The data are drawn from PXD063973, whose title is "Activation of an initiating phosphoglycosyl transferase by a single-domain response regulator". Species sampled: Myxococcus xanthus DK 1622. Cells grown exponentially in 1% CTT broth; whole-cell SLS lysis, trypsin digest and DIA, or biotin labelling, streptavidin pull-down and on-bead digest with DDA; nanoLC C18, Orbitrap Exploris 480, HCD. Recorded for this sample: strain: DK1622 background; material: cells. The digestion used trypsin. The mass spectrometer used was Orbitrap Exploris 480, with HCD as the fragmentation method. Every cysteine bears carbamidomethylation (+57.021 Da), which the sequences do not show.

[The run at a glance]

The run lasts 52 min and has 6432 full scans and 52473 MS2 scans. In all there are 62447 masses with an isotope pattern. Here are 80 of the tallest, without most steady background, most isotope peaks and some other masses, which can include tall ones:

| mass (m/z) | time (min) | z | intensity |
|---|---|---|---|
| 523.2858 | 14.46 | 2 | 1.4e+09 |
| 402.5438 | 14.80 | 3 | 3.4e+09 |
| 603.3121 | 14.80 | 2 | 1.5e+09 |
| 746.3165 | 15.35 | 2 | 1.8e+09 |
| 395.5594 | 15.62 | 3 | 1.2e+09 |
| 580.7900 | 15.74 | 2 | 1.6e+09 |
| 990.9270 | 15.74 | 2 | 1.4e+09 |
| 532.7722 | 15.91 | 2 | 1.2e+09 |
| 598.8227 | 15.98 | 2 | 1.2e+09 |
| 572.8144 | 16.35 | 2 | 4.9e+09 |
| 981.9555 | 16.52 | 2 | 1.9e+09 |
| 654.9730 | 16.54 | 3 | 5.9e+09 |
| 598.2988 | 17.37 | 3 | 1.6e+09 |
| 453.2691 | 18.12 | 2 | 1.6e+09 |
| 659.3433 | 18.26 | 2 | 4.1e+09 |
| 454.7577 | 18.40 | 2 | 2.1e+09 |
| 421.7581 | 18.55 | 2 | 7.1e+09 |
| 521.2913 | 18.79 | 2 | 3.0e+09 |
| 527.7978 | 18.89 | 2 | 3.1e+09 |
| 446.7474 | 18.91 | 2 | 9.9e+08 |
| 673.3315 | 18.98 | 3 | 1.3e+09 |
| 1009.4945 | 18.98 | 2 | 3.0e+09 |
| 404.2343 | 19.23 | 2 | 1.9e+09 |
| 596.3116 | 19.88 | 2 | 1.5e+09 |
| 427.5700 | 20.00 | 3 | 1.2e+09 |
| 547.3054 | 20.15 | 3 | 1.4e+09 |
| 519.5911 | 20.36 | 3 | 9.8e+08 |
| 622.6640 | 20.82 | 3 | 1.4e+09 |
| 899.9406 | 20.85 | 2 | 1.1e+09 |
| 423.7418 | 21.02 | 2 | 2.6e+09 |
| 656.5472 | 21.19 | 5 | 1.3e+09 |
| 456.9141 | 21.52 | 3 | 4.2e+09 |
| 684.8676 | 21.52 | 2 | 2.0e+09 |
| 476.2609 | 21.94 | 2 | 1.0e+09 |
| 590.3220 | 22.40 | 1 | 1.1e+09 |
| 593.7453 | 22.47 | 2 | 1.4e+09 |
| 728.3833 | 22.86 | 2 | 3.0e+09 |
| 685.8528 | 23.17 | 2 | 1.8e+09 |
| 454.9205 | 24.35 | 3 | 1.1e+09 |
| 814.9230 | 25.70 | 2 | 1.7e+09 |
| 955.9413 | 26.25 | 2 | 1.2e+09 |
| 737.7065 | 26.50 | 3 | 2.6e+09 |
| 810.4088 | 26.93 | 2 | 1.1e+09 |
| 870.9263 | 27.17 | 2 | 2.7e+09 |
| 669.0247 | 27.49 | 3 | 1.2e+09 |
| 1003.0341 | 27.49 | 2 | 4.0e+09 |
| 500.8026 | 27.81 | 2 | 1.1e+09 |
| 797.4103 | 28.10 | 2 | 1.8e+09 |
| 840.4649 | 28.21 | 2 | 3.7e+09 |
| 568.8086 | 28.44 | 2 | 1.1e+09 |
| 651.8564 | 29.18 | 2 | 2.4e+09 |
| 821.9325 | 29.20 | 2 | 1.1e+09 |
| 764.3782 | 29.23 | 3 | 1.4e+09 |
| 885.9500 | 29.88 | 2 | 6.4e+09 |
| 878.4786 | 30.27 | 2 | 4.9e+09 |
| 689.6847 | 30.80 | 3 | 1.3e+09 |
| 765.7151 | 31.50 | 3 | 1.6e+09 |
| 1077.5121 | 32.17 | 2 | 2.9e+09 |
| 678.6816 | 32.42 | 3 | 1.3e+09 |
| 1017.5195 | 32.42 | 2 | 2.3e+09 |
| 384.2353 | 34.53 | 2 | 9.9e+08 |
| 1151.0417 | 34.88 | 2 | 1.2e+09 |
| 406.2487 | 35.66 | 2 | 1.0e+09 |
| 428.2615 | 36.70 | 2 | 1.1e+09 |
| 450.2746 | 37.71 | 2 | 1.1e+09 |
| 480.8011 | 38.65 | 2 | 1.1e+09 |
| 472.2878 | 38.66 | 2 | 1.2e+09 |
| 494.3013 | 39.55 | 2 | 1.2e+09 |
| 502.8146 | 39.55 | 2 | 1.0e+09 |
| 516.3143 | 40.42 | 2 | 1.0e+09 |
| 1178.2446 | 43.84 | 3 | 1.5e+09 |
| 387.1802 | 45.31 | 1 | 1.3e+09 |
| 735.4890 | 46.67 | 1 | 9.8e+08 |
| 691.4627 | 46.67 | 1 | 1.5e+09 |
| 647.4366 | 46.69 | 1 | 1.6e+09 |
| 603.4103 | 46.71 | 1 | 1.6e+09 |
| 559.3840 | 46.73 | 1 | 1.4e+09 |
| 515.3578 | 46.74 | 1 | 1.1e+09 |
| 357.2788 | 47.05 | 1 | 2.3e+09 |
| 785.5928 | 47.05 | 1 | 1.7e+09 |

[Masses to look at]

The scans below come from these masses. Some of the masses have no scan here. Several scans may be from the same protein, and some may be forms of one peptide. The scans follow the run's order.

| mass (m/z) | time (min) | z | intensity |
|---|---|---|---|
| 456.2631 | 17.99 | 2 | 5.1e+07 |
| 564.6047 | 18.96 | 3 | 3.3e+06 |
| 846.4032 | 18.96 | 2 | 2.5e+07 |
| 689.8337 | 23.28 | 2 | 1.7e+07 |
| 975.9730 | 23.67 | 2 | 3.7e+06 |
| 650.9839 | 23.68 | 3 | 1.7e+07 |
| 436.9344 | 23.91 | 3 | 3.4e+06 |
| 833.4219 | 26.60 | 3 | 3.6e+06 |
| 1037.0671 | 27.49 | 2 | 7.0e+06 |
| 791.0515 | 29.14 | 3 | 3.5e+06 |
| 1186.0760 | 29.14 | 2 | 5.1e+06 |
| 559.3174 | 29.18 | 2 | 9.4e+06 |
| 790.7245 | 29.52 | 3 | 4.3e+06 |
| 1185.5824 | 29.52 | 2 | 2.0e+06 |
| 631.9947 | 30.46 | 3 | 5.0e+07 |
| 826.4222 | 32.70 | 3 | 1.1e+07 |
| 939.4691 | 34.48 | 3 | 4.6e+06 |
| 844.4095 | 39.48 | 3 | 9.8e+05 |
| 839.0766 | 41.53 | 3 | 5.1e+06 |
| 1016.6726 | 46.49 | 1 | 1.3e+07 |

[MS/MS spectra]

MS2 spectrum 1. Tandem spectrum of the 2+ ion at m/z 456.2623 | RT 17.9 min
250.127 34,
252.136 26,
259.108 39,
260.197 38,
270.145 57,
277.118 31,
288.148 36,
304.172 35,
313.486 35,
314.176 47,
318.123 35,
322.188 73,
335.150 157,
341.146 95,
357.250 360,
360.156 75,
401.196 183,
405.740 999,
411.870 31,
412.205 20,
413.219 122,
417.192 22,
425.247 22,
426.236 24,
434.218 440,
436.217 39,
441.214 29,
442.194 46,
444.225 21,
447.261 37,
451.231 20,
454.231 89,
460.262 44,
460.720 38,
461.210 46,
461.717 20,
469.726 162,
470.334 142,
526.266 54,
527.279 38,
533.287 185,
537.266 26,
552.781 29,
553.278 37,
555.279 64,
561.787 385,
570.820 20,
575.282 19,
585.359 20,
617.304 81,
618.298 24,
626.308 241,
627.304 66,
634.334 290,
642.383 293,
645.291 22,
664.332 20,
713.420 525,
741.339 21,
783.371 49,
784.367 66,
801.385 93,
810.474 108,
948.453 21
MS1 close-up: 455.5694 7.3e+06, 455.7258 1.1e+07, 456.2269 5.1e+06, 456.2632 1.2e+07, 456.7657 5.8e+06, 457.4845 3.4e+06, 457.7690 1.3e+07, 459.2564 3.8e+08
What it could be:
#1 TPAGDIPLK (prob. 99%)
Protein: UDP-N-acetylmuramoyl-L-alanyl-D-glutamate--2,6-diaminopimelate ligase (murE, Q1D0S5)
Marked peaks: 260.197 -> y2+; 357.250 -> y3+; 470.334 -> y4+; 585.359 -> y5+; 642.383 -> y6+; 713.420 -> y7+; 810.474 -> y8+; 405.740 -> y8++; 270.145 -> b3+; 442.194 -> b5+; 555.279 -> b6+; 252.136 -> b3-H2O+; 537.266 -> b6-H2O+; 527.279 -> a6+; 447.261 -> prec-H2O++; 341.146 -> internal PAGD; 454.231 -> internal PAGDI

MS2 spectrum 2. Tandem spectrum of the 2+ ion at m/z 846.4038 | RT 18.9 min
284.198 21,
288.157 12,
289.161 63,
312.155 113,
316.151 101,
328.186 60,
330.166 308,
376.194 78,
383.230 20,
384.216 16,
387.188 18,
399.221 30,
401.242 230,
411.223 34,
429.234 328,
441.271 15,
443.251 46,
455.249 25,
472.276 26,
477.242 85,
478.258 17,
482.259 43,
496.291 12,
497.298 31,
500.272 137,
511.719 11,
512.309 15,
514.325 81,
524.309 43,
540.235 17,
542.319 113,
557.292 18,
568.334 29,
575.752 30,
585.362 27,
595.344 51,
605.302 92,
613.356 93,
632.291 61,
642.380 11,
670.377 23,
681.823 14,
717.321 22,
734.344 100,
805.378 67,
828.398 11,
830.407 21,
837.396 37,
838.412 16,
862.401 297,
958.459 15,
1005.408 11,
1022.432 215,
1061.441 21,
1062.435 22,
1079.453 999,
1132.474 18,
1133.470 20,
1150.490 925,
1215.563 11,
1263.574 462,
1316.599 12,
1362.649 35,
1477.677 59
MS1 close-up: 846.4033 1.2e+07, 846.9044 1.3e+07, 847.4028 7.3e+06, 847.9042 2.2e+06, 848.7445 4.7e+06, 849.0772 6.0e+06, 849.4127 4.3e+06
What it could be:
#1 LTDVLAGCGAEQTSGGR (prob. 99%)
Protein: UDP-N-acetylmuramoyl-L-alanyl-D-glutamate--2,6-diaminopimelate ligase (murE, Q1D0S5)
Marked peaks: 289.161 -> y3+; 376.194 -> y4+; 477.242 -> y5+; 605.302 -> y6+; 734.344 -> y7+; 805.378 -> y8+; 862.401 -> y9+; 1022.432 -> y10+; 511.719 -> y10++; 1079.453 -> y11+; 540.235 -> y11++; 1150.490 -> y12+; 575.752 -> y12++; 1263.574 -> y13+; 632.291 -> y13++; 1362.649 -> y14+; 681.823 -> y14++; 1477.677 -> y15+; 330.166 -> b3+; 429.234 -> b4+; 542.319 -> b5+; 613.356 -> b6+; 670.377 -> b7+; 830.407 -> b8+; 958.459 -> b10+; 1215.563 -> b12+; 717.321 -> y7-NH3+; 1005.408 -> y10-NH3+; 1061.441 -> y11-H2O+; 1062.435 -> y11-NH3+; 1132.474 -> y12-H2O+; 1133.470 -> y12-NH3+; 312.155 -> b3-H2O+; 411.223 -> b4-H2O+; 524.309 -> b5-H2O+; 595.344 -> b6-H2O+; 401.242 -> a4+; 514.325 -> a5+; 585.362 -> a6+; 642.380 -> a7+; 837.396 -> prec-H2O++; 284.198 -> internal VLA; 316.151 -> internal TDV; 328.186 -> internal DVL; 399.221 -> internal DVLA

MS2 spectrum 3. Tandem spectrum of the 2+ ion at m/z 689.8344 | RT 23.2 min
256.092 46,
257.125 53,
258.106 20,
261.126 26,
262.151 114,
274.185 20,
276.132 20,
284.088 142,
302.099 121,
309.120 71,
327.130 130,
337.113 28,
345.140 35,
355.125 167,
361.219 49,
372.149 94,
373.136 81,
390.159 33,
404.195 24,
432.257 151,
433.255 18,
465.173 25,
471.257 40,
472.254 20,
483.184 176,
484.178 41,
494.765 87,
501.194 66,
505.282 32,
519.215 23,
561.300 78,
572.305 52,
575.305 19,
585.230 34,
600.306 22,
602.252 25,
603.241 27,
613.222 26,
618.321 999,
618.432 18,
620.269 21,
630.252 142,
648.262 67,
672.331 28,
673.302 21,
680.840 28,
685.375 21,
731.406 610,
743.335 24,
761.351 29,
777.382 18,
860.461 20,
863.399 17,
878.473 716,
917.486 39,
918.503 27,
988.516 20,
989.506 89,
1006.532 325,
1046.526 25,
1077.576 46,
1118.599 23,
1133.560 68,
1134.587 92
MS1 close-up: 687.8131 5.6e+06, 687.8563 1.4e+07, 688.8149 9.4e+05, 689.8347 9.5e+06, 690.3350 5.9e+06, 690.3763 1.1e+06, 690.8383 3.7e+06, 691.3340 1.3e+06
What it could be:
#1 EDGAQFIGEAVSR (prob. 99%)
Protein: UDP-N-acetylmuramoyl-L-alanyl-D-glutamate--2,6-diaminopimelate ligase (murE, Q1D0S5)
Marked peaks: 262.151 -> y2+; 361.219 -> y3+; 432.257 -> y4+; 561.300 -> y5+; 618.321 -> y6+; 731.406 -> y7+; 878.473 -> y8+; 1006.532 -> y9+; 1077.576 -> y10+; 1134.587 -> y11+; 302.099 -> b3+; 373.136 -> b4+; 501.194 -> b5+; 648.262 -> b6+; 761.351 -> b7+; 600.306 -> y6-H2O+; 860.461 -> y8-H2O+; 988.516 -> y9-H2O+; 989.506 -> y9-NH3+; 494.765 -> y9-H2O++; 284.088 -> b3-H2O+; 355.125 -> b4-H2O+; 483.184 -> b5-H2O+; 630.252 -> b6-H2O+; 743.335 -> b7-H2O+; 345.140 -> a4+; 620.269 -> a6+; 257.125 -> internal GAQ; 258.106 -> internal GEA; 372.149 -> internal DGAQ; 404.195 -> internal GAQF

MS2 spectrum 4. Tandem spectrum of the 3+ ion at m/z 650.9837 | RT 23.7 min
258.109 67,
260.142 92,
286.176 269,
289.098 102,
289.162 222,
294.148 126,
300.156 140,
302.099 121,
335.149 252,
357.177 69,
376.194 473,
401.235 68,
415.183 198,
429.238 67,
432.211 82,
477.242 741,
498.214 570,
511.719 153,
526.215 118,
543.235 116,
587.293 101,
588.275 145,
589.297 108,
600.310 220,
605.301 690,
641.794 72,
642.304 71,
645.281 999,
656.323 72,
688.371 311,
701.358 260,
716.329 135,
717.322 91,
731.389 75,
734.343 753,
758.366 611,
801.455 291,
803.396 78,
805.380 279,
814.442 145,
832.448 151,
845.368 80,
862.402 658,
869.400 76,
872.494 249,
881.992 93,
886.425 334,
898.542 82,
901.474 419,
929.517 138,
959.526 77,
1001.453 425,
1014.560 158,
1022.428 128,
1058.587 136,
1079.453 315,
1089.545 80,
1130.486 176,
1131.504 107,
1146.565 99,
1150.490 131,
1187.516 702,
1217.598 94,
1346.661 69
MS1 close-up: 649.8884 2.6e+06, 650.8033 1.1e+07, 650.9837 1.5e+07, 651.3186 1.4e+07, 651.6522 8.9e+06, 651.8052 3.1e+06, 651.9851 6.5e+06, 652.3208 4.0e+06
Against scan 2, the neutral mass is about 259.14 Da heavier. Shared peaks include scan 2's y6+, y7+, y8+, y9+, y10+, y10++, y11+ and y12+. Moved by the same mass: scan 2's b3+ to 589.297 (b5+ here), b4+ to 688.371 (b6+ here), b5+ to 801.455 (b7+ here), b6+ to 872.494 (b8+ here), b7+ to 929.517 (b9+ here).
What it could be:
#1 MKLTDVLAGCGAEQTSGGR (prob. 99%)
Protein: UDP-N-acetylmuramoyl-L-alanyl-D-glutamate--2,6-diaminopimelate ligase (murE, Q1D0S5)
Marked peaks: 289.162 -> y3+; 376.194 -> y4+; 477.242 -> y5+; 605.301 -> y6+; 734.343 -> y7+; 805.380 -> y8+; 862.402 -> y9+; 1022.428 -> y10+; 511.719 -> y10++; 1079.453 -> y11+; 1150.490 -> y12+; 260.142 -> b2+; 589.297 -> b5+; 688.371 -> b6+; 801.455 -> b7+; 401.235 -> b7++; 872.494 -> b8+; 929.517 -> b9+; 1089.545 -> b10+; 1146.565 -> b11+; 1217.598 -> b12+; 587.293 -> y6-H2O+; 588.275 -> y6-NH3+; 294.148 -> y6-H2O++; 716.329 -> y7-H2O+; 717.322 -> y7-NH3+; 845.368 -> y9-NH3+; 258.109 -> internal EQ; 289.098 -> internal AGC
Probably mixed in: IGEDQLFYCR (2+, m/z 650.80): 300.156 -> b3+; 335.149 -> y2+; 415.183 -> b4+; 498.214 -> y3+; 645.281 -> y4+; 656.323 -> b6+; 758.366 -> y5+; 803.396 -> b7+; 886.425 -> y6+; 1001.453 -> y7+; 1187.516 -> y9+

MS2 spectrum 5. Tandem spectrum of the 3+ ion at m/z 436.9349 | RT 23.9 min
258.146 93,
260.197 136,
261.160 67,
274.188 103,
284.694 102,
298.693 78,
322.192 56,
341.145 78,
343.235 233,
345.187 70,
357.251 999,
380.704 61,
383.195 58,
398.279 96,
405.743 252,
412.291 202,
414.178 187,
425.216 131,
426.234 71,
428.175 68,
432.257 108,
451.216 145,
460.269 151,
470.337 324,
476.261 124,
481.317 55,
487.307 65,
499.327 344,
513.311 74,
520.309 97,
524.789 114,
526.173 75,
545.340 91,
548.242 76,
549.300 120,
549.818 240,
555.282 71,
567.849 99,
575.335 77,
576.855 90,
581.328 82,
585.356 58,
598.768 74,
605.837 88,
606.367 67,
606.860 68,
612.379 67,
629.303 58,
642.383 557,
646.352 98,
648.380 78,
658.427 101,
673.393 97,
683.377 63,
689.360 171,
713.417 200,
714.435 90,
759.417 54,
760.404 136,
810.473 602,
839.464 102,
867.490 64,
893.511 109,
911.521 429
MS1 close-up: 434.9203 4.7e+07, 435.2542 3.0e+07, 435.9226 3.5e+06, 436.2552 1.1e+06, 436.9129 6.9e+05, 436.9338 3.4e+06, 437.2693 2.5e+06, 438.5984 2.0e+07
Relative to scan 1, this peptide measures about 397.27 Da heavier. Recurring here: scan 1's y2+, y3+, y4+, y5+, y6+, y7+, y8+ and y8++. Moved by the same mass: scan 1's b5+ to 839.464 (b9+ here).
What it could be:
#1 GVLKTPAGDIPLK (prob. 99%)
Protein: UDP-N-acetylmuramoyl-L-alanyl-D-glutamate--2,6-diaminopimelate ligase (murE, Q1D0S5)
Marked peaks: 260.197 -> y2+; 357.251 -> y3+; 470.337 -> y4+; 585.356 -> y5+; 642.383 -> y6+; 713.417 -> y7+; 810.473 -> y8+; 405.743 -> y8++; 911.521 -> y9+; 520.309 -> y10++; 576.855 -> y11++; 398.279 -> b4+; 499.327 -> b5+; 298.693 -> b6++; 839.464 -> b9+; 893.511 -> y9-H2O+; 567.849 -> y11-H2O++; 481.317 -> b5-H2O+; 341.145 -> internal PAGD; 343.235 -> internal LKT; 383.195 -> internal GDIP

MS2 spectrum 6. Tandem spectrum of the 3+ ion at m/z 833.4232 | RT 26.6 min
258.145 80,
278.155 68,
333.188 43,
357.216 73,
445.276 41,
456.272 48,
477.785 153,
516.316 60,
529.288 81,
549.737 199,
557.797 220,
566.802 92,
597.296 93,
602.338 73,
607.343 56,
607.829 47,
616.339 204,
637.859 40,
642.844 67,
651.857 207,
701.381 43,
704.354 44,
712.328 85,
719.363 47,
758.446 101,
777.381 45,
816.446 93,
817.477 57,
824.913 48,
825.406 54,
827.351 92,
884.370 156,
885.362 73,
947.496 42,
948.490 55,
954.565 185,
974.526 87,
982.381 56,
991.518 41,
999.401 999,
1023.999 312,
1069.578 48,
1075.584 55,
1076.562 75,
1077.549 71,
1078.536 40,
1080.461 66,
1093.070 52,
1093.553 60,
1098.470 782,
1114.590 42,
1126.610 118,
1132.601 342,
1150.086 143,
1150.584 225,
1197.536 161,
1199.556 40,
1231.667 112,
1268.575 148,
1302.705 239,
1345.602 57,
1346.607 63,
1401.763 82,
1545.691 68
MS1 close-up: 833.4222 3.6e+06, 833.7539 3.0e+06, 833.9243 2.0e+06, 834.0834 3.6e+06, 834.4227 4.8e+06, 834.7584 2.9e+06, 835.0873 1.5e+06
What it could be:
#1 KLFAENLSATGVAVVNGDDTYASR (prob. 99%)
Protein: UDP-N-acetylmuramoyl-L-alanyl-D-glutamate--2,6-diaminopimelate ligase (murE, Q1D0S5)
Marked peaks: 333.188 -> y3+; 597.296 -> y5+; 712.328 -> y6+; 827.351 -> y7+; 884.370 -> y8+; 816.446 -> b7+; 974.526 -> b9+; 1075.584 -> b10+; 1132.601 -> b11+; 566.802 -> b11++; 1231.667 -> b12+; 616.339 -> b12++; 1302.705 -> b13+; 651.857 -> b13++; 1401.763 -> b14+; 701.381 -> b14++; 1080.461 -> y10-NH3+; 529.288 -> b10-H2O++; 1114.590 -> b11-H2O+; 557.797 -> b11-H2O++; 607.343 -> b12-H2O++; 607.829 -> b12-NH3++; 642.844 -> b13-H2O++; 258.145 -> internal TGV

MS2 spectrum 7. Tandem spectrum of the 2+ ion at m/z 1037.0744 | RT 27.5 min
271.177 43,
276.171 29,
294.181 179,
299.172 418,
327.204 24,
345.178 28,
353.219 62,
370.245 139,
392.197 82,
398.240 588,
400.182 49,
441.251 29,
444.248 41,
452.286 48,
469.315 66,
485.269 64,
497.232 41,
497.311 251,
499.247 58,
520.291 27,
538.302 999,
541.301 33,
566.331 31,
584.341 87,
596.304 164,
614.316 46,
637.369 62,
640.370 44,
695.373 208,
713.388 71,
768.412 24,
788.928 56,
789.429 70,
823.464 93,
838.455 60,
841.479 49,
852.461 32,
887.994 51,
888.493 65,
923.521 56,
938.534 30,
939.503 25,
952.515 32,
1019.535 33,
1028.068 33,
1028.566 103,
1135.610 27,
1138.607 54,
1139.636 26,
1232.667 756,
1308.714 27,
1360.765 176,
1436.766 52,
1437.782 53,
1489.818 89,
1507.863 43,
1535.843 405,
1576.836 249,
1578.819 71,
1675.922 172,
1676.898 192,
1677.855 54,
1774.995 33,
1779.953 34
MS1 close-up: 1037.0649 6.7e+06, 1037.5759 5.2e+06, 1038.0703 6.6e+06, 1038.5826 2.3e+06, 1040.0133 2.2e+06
What it could be:
#1 GAVAVVSEKPVPSSQVPFFK (prob. 99%)
Protein: UDP-N-acetylmuramoyl-L-alanyl-D-glutamate--2,6-diaminopimelate ligase (murE, Q1D0S5)
Marked peaks: 294.181 -> y2+; 441.251 -> y3+; 538.302 -> y4+; 637.369 -> y5+; 852.461 -> y7+; 939.503 -> y8+; 1135.610 -> y10+; 1232.667 -> y11+; 1360.765 -> y12+; 1489.818 -> y13+; 1576.836 -> y14+; 788.928 -> y14++; 1675.922 -> y15+; 838.455 -> y15++; 1774.995 -> y16+; 887.994 -> y16++; 923.521 -> y17++; 299.172 -> b4+; 398.240 -> b5+; 497.311 -> b6+; 584.341 -> b7+; 713.388 -> b8+; 841.479 -> b9+; 938.534 -> b10+; 1308.714 -> b14+; 1436.766 -> b15+; 1535.843 -> b16+; 768.412 -> b16++; 1779.953 -> b18+; 276.171 -> y2-H2O+; 520.291 -> y4-H2O+; 1019.535 -> y9-NH3+; 566.331 -> b7-H2O+; 695.373 -> b8-H2O+; 823.464 -> b9-H2O+; 271.177 -> a4+; 370.245 -> a5+; 469.315 -> a6+; 1028.068 -> prec-H2O++; 1028.566 -> prec-NH3++; 345.178 -> internal SEK; 392.197 -> internal PFF; 400.182 -> internal PSSQ; 444.248 -> internal VSEK; 499.247 -> internal PSSQV; 596.304 -> internal PVPSSQ; 789.429 -> y14++ isotope; 888.493 -> y16++ isotope

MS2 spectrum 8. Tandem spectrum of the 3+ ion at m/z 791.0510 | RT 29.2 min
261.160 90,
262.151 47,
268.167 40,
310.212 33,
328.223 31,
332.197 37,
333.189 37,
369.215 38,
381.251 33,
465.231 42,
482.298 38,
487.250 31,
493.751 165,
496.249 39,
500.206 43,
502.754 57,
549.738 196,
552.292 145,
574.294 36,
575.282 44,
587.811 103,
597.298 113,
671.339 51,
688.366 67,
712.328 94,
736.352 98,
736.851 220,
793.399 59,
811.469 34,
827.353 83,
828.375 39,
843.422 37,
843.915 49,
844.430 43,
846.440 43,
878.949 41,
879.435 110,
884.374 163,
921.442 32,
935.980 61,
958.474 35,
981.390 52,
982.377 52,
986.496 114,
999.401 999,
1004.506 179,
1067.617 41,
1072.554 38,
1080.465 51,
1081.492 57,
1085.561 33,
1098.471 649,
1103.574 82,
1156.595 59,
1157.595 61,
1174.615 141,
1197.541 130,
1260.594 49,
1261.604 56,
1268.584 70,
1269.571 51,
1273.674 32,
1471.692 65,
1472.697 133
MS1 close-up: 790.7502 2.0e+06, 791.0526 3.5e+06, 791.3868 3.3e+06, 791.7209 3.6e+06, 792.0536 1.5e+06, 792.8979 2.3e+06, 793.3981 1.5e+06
Relative to scan 6, the neutral mass is about 127.12 Da lighter. Recurring here: scan 6's y3+, y5+, y6+, y7+ and y8+.
What it could be:
#1 LFAENLSATGVAVVN(deam)GDDTYASR (prob. 99%)
Protein: UDP-N-acetylmuramoyl-L-alanyl-D-glutamate--2,6-diaminopimelate ligase (murE, Q1D0S5)
Marked peaks: 262.151 -> y2+; 333.189 -> y3+; 496.249 -> y4+; 597.298 -> y5+; 712.328 -> y6+; 827.353 -> y7+; 884.374 -> y8+; 999.401 -> y9+; 500.206 -> y9++; 1098.471 -> y10+; 549.738 -> y10++; 1197.541 -> y11+; 1268.584 -> y12+; 261.160 -> b2+; 332.197 -> b3+; 575.282 -> b5+; 688.366 -> b6+; 846.440 -> b8+; 1004.506 -> b10+; 1103.574 -> b11+; 1174.615 -> b12+; 1273.674 -> b13+; 981.390 -> y9-H2O+; 982.377 -> y9-NH3+; 1080.465 -> y10-H2O+; 671.339 -> b6-NH3+; 986.496 -> b10-H2O+; 1085.561 -> b11-H2O+; 1156.595 -> b12-H2O+; 1157.595 -> b12-NH3+

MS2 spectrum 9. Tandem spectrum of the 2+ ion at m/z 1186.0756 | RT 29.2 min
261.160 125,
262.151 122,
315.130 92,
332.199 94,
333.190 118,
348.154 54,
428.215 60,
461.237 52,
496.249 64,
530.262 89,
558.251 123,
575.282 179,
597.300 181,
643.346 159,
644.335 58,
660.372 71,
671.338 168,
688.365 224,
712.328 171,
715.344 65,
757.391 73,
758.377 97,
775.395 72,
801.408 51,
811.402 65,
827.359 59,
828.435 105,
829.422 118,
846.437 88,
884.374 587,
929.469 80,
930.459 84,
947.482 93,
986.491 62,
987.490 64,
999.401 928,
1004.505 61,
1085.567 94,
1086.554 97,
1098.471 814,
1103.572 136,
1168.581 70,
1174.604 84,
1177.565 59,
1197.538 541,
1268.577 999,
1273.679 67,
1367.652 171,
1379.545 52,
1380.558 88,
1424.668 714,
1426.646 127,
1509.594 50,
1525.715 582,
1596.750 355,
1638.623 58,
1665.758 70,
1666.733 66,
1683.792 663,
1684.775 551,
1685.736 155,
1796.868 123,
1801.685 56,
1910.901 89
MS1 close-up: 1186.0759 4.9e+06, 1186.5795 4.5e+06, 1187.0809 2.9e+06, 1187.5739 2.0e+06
Same neutral mass as scan 8, in a different charge state and at about the same time. Recurring here: that scan's y5+, y6+, y7+, y8+, y9+, y10+, y11+ and y12+.
What it could be:
#1 LFAENLSATGVAVVN(deam)GDDTYASR (prob. 99%)
Protein: UDP-N-acetylmuramoyl-L-alanyl-D-glutamate--2,6-diaminopimelate ligase (murE, Q1D0S5)
Marked peaks: 262.151 -> y2+; 333.190 -> y3+; 496.249 -> y4+; 597.300 -> y5+; 712.328 -> y6+; 827.359 -> y7+; 884.374 -> y8+; 999.401 -> y9+; 1098.471 -> y10+; 1197.538 -> y11+; 1268.577 -> y12+; 1367.652 -> y13+; 1424.668 -> y14+; 1525.715 -> y15+; 1596.750 -> y16+; 1683.792 -> y17+; 1796.868 -> y18+; 1910.901 -> y19+; 261.160 -> b2+; 332.199 -> b3+; 461.237 -> b4+; 575.282 -> b5+; 688.365 -> b6+; 775.395 -> b7+; 846.437 -> b8+; 947.482 -> b9+; 1004.505 -> b10+; 1103.572 -> b11+; 1174.604 -> b12+; 1273.679 -> b13+; 1665.758 -> y17-H2O+; 558.251 -> b5-NH3+; 671.338 -> b6-NH3+; 757.391 -> b7-H2O+; 758.377 -> b7-NH3+; 929.469 -> b9-H2O+; 930.459 -> b9-NH3+; 986.491 -> b10-H2O+; 1085.567 -> b11-H2O+; 1086.554 -> b11-NH3+; 660.372 -> a6+; 1177.565 -> prec-NH3++; 315.130 -> internal AEN; 348.154 -> internal FAE; 428.215 -> internal AENL; 987.490 -> b10-H2O+ isotope

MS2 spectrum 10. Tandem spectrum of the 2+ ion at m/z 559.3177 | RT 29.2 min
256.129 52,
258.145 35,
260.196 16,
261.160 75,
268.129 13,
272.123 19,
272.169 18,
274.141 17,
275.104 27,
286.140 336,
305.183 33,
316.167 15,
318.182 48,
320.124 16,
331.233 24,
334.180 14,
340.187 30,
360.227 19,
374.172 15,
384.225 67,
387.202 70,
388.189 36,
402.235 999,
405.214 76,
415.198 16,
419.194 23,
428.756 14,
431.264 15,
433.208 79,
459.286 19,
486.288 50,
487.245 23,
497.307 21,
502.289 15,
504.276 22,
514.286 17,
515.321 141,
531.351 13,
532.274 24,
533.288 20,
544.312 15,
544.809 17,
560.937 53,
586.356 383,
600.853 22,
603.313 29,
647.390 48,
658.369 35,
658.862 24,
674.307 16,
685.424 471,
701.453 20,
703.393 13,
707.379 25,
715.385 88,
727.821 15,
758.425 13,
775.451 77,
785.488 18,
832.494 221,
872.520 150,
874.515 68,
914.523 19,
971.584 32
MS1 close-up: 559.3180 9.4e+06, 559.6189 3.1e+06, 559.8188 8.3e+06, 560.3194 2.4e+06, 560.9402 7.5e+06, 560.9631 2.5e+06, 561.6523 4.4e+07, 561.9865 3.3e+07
What it could be:
#1 GDLFVAIPGTK (prob. 99%)
Protein: UDP-N-acetylmuramoyl-L-alanyl-D-glutamate--2,6-diaminopimelate ligase (murE, Q1D0S5)
Marked peaks: 305.183 -> y3+; 402.235 -> y4+; 515.321 -> y5+; 586.356 -> y6+; 685.424 -> y7+; 832.494 -> y8+; 286.140 -> b3+; 433.208 -> b4+; 532.274 -> b5+; 603.313 -> b6+; 384.225 -> y4-H2O+; 497.307 -> y5-H2O+; 268.129 -> b3-H2O+; 415.198 -> b4-H2O+; 258.145 -> a3+; 405.214 -> a4+; 256.129 -> internal PGT; 261.160 -> internal LF; 318.182 -> internal FVA; 360.227 -> internal LFV; 431.264 -> internal LFVA

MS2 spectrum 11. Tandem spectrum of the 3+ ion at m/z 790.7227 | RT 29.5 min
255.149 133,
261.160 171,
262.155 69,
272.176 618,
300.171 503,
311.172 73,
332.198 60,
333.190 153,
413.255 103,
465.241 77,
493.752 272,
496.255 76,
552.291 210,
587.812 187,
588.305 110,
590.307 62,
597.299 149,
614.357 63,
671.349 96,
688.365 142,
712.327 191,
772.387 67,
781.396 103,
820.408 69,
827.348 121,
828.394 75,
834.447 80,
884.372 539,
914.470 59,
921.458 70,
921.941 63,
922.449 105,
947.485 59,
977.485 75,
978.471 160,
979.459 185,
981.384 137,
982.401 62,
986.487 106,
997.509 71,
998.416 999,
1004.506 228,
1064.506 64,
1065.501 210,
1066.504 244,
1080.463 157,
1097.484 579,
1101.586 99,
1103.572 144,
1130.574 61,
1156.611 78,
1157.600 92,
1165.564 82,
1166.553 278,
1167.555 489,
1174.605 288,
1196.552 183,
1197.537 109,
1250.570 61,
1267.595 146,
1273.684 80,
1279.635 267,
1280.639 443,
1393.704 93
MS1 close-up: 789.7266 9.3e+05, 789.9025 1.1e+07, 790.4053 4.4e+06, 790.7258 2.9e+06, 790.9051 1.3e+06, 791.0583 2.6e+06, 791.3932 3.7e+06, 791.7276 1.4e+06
Relative to scan 8, the neutral mass is about 0.98 Da lighter. Shared peaks include scan 8's b13+, y2+, y3+, y4+, y5+, y6+, y7+ and y8+. Shifted by that mass: that scan's y9+ to 998.416, y10+ to 1097.484, y11+ to 1196.552, y12+ to 1267.595.
What it could be:
#1 LFAENLSATGVAVVNGDDTYASR (prob. 99%)
Protein: UDP-N-acetylmuramoyl-L-alanyl-D-glutamate--2,6-diaminopimelate ligase (murE, Q1D0S5)
Marked peaks: 262.155 -> y2+; 333.190 -> y3+; 496.255 -> y4+; 597.299 -> y5+; 712.327 -> y6+; 827.348 -> y7+; 884.372 -> y8+; 998.416 -> y9+; 1097.484 -> y10+; 1196.552 -> y11+; 1267.595 -> y12+; 261.160 -> b2+; 332.198 -> b3+; 688.365 -> b6+; 947.485 -> b9+; 1004.506 -> b10+; 1103.572 -> b11+; 1174.605 -> b12+; 1273.684 -> b13+; 981.384 -> y9-NH3+; 1080.463 -> y10-NH3+; 1250.570 -> y12-NH3+; 671.349 -> b6-NH3+; 986.487 -> b10-H2O+; 1156.611 -> b12-H2O+

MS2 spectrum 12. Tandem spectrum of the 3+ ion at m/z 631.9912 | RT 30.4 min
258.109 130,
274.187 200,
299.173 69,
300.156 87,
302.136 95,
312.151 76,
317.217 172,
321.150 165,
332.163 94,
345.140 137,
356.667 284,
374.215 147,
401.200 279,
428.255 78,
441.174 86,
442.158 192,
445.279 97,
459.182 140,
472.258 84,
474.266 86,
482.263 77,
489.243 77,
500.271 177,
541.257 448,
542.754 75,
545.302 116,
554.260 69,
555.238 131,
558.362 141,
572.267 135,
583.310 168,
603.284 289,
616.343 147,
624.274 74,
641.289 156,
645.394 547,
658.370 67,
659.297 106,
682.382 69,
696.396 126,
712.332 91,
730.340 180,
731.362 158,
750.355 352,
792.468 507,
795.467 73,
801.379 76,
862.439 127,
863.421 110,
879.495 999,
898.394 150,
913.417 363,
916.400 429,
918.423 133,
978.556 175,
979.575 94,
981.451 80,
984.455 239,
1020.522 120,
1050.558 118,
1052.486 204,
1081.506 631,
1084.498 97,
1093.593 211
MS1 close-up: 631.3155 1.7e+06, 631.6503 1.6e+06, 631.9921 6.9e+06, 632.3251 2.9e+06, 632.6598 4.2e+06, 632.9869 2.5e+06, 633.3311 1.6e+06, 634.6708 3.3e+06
What it could be:
#1 QGSGEISAADVSFSLQGIK (prob. 99%)
Protein: UDP-N-acetylmuramoyl-L-alanyl-D-glutamate--2,6-diaminopimelate ligase (murE, Q1D0S5)
Marked peaks: 317.217 -> y3+; 445.279 -> y4+; 558.362 -> y5+; 645.394 -> y6+; 792.468 -> y7+; 879.495 -> y8+; 978.556 -> y9+; 1093.593 -> y10+; 459.182 -> b5+; 572.267 -> b6+; 659.297 -> b7+; 730.340 -> b8+; 801.379 -> b9+; 916.400 -> b10+; 428.255 -> y4-NH3+; 441.174 -> b5-H2O+; 442.158 -> b5-NH3+; 554.260 -> b6-H2O+; 555.238 -> b6-NH3+; 641.289 -> b7-H2O+; 712.332 -> b8-H2O+; 898.394 -> b10-H2O+; 1084.498 -> b12-H2O+; 258.109 -> internal AAD; 299.173 -> internal LQG; 300.156 -> internal GEI; 302.136 -> internal DVS; 345.140 -> internal SAAD
Probably mixed in: VTEAVITVPAYFNDAQR (3+, m/z 632.00): 374.215 -> y3+; 489.243 -> y4+; 500.271 -> b5+; 603.284 -> y5+; 750.355 -> y6+; 913.417 -> y7+; 984.455 -> y8+; 1081.506 -> y9+

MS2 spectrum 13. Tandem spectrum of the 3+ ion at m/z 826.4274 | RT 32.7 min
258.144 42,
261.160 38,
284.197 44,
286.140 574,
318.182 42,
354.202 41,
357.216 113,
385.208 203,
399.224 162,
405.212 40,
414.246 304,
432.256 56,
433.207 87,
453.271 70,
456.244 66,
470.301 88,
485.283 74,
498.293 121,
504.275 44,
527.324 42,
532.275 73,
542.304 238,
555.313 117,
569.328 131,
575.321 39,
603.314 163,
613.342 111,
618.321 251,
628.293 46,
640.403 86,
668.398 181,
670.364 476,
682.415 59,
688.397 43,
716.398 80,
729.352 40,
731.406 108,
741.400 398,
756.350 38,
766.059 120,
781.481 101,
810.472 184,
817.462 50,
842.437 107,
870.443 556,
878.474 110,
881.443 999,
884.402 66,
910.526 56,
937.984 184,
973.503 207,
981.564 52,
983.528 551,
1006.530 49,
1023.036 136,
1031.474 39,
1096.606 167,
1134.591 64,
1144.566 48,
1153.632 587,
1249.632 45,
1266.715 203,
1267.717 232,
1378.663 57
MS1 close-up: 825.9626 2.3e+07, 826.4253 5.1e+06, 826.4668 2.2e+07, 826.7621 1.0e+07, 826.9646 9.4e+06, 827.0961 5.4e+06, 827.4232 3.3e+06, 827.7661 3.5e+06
Against scan 3, this peptide measures about 1098.61 Da heavier. Recurring here: scan 3's y4+, y6+, y7+, y8+, y9+ and y11+.
What it could be:
#1 GDLFVAIPGTKEDGAQFIGEAVSR (prob. 99%)
Protein: UDP-N-acetylmuramoyl-L-alanyl-D-glutamate--2,6-diaminopimelate ligase (murE, Q1D0S5)
Marked peaks: 432.256 -> y4+; 618.321 -> y6+; 731.406 -> y7+; 878.474 -> y8+; 1006.530 -> y9+; 1134.591 -> y11+; 1378.663 -> y13+; 881.443 -> y17++; 937.984 -> y18++; 973.503 -> y19++; 1023.036 -> y20++; 286.140 -> b3+; 433.207 -> b4+; 532.275 -> b5+; 603.314 -> b6+; 716.398 -> b7+; 414.246 -> y4-H2O+; 258.144 -> a3+; 405.212 -> a4+; 575.321 -> a6+; 284.197 -> internal VAI; 318.182 -> internal FVA; 628.293 -> internal PGTKED

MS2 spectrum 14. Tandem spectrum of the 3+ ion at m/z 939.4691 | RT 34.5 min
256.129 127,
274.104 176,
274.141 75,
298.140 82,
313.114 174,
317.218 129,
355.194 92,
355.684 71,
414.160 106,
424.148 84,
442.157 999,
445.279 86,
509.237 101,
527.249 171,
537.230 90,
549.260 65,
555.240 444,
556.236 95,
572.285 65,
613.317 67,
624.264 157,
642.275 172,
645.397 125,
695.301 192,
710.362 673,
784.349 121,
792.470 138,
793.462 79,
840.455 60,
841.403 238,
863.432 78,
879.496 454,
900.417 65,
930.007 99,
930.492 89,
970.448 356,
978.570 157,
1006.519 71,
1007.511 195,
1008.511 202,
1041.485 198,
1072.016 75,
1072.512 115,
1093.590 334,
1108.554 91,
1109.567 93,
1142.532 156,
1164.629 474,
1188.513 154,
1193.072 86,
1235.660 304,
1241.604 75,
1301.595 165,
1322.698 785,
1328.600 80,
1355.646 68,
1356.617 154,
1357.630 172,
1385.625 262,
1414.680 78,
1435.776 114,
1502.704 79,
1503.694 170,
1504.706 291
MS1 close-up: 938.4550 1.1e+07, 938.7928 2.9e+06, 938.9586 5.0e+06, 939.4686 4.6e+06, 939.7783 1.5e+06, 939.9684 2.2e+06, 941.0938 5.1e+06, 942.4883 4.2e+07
Compared with scan 12, this peptide measures about 922.43 Da heavier. The peaks in common include that scan's y3+, y4+, y6+, y7+, y8+, y9+ and y10+.
What it could be:
#1 M(ox)AWKFSRQGSGEISAADVSFSLQGIK (prob. 90%)
Protein: UDP-N-acetylmuramoyl-L-alanyl-D-glutamate--2,6-diaminopimelate ligase (murE, Q1D0S5)
Marked peaks: 317.218 -> y3+; 445.279 -> y4+; 645.397 -> y6+; 792.470 -> y7+; 879.496 -> y8+; 978.570 -> y9+; 1093.590 -> y10+; 1164.629 -> y11+; 1235.660 -> y12+; 1322.698 -> y13+; 1435.776 -> y14+; 1108.554 -> b9+; 1241.604 -> b23-H2O++; 274.104 -> internal SGE; 1109.567 -> b9+ isotope

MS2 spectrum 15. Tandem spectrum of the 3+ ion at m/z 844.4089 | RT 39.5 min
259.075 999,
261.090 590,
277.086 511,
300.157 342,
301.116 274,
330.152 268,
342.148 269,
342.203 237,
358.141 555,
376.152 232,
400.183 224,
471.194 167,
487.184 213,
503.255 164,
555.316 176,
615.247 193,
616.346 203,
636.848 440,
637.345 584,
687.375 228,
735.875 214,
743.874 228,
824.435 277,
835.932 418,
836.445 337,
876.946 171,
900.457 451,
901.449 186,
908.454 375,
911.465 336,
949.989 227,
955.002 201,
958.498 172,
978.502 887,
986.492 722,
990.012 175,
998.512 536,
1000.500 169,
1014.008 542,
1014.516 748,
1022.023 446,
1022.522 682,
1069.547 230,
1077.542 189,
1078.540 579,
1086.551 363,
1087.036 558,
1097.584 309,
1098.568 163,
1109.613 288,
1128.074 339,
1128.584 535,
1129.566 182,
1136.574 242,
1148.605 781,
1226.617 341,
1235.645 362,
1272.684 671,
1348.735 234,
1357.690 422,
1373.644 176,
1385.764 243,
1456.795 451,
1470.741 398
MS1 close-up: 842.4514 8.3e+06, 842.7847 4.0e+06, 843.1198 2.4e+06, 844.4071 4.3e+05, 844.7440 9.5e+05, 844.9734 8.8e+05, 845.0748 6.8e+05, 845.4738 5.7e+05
What it could be:
#1 EM(ox)VEAGVETVIMEVSSHALAQER (prob. 99%)
Protein: UDP-N-acetylmuramoyl-L-alanyl-D-glutamate--2,6-diaminopimelate ligase (murE, Q1D0S5)
Marked peaks: 503.255 -> y4+; 616.346 -> y5+; 687.375 -> y6+; 824.435 -> y7+; 911.465 -> y8+; 998.512 -> y9+; 1097.584 -> y10+; 1226.617 -> y11+; 1470.741 -> y13+; 735.875 -> y13++; 835.932 -> y15++; 900.457 -> y16++; 949.989 -> y17++; 978.502 -> y18++; 1014.008 -> y19++; 1078.540 -> y20++; 1128.074 -> y21++; 277.086 -> b2+; 376.152 -> b3+; 300.157 -> y5-NH3++; 1069.547 -> y20-H2O++; 259.075 -> b2-H2O+; 358.141 -> b3-H2O+; 487.184 -> b4-H2O+; 615.247 -> b6-H2O+; 261.090 -> internal ME; 1014.516 -> y19++ isotope; 1128.584 -> y21++ isotope

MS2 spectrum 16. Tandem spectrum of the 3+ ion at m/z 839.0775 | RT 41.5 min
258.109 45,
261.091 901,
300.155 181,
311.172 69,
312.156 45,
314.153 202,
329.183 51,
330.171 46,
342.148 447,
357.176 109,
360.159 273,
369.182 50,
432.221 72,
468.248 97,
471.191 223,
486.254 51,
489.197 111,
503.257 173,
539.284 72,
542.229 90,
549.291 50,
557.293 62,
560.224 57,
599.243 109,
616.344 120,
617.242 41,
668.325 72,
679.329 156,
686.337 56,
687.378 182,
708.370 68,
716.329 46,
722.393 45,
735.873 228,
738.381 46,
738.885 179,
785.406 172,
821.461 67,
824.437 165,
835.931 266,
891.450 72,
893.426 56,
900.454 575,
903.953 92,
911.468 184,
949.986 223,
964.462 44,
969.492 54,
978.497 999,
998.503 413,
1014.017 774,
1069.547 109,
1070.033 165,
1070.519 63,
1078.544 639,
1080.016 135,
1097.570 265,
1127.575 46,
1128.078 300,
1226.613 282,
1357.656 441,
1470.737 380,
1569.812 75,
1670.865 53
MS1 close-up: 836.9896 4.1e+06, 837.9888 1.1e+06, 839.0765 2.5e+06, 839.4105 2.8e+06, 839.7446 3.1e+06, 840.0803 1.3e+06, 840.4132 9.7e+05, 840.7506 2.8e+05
Relative to scan 15, this peptide measures about 15.99 Da lighter. The peaks in common include scan 15's y13++, y15++, y16++, y17++, y18++, y19++, y20++ and y21++. Moved by the same mass: scan 15's b2+ to 261.091, b3+ to 360.159.
What it could be:
#1 EMVEAGVETVIMEVSSHALAQER (prob. 99%)
Protein: UDP-N-acetylmuramoyl-L-alanyl-D-glutamate--2,6-diaminopimelate ligase (murE, Q1D0S5)
Marked peaks: 432.221 -> y3+; 503.257 -> y4+; 616.344 -> y5+; 687.378 -> y6+; 824.437 -> y7+; 911.468 -> y8+; 998.503 -> y9+; 1097.570 -> y10+; 549.291 -> y10++; 1226.613 -> y11+; 1357.656 -> y12+; 679.329 -> y12++; 1470.737 -> y13+; 735.873 -> y13++; 1569.812 -> y14+; 785.406 -> y14++; 1670.865 -> y15+; 835.931 -> y15++; 900.454 -> y16++; 949.986 -> y17++; 978.497 -> y18++; 1014.017 -> y19++; 1078.544 -> y20++; 1128.078 -> y21++; 261.091 -> b2+; 360.159 -> b3+; 489.197 -> b4+; 716.329 -> b7+; 891.450 -> y16-H2O++; 969.492 -> y18-H2O++; 1070.033 -> y20-NH3++; 342.148 -> b3-H2O+; 471.191 -> b4-H2O+; 542.229 -> b5-H2O+; 258.109 -> internal QE; 300.155 -> internal VEA; 357.176 -> internal VEAG

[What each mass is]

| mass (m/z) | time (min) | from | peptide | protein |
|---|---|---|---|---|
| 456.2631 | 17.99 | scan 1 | TPAGDIPLK | murE |
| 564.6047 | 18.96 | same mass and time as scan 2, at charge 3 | LTDVLAGCGAEQTSGGR | murE |
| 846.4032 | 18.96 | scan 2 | LTDVLAGCGAEQTSGGR | murE |
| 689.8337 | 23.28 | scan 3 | EDGAQFIGEAVSR | murE |
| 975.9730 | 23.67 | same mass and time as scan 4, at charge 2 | MKLTDVLAGCGAEQTSGGR | murE |
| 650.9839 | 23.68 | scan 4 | MKLTDVLAGCGAEQTSGGR | murE |
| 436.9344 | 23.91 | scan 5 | GVLKTPAGDIPLK | murE |
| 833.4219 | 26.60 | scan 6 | KLFAENLSATGVAVVNGDDTYASR | murE |
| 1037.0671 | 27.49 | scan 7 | GAVAVVSEKPVPSSQVPFFK | murE |
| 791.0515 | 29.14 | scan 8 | LFAENLSATGVAVVN(deam)GDDTYASR | murE |
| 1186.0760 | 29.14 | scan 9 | LFAENLSATGVAVVN(deam)GDDTYASR | murE |
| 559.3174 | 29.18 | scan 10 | GDLFVAIPGTK | murE |
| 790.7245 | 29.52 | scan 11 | LFAENLSATGVAVVNGDDTYASR | murE |
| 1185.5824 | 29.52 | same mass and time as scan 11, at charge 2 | LFAENLSATGVAVVNGDDTYASR | murE |
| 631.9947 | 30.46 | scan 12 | QGSGEISAADVSFSLQGIK | murE |
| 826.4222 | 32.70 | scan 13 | GDLFVAIPGTKEDGAQFIGEAVSR | murE |
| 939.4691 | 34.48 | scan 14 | M(ox)AWKFSRQGSGEISAADVSFSLQGIK | murE |
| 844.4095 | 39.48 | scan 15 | EM(ox)VEAGVETVIMEVSSHALAQER | murE |
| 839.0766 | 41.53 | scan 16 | EMVEAGVETVIMEVSSHALAQER | murE |
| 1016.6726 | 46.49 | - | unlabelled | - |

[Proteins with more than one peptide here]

- Scans 1, 2, 3, 4, 5, 6, 7, 8, 9, 10, 11, 12, 13, 14, 15 and 16: 13 peptides of UDP-N-acetylmuramoyl-L-alanyl-D-glutamate--2,6-diaminopimelate ligase (murE, Q1D0S5). These scans cover residues 1-19, 37-80, 165-187, 221-244 and 255-293 of its 507 residues.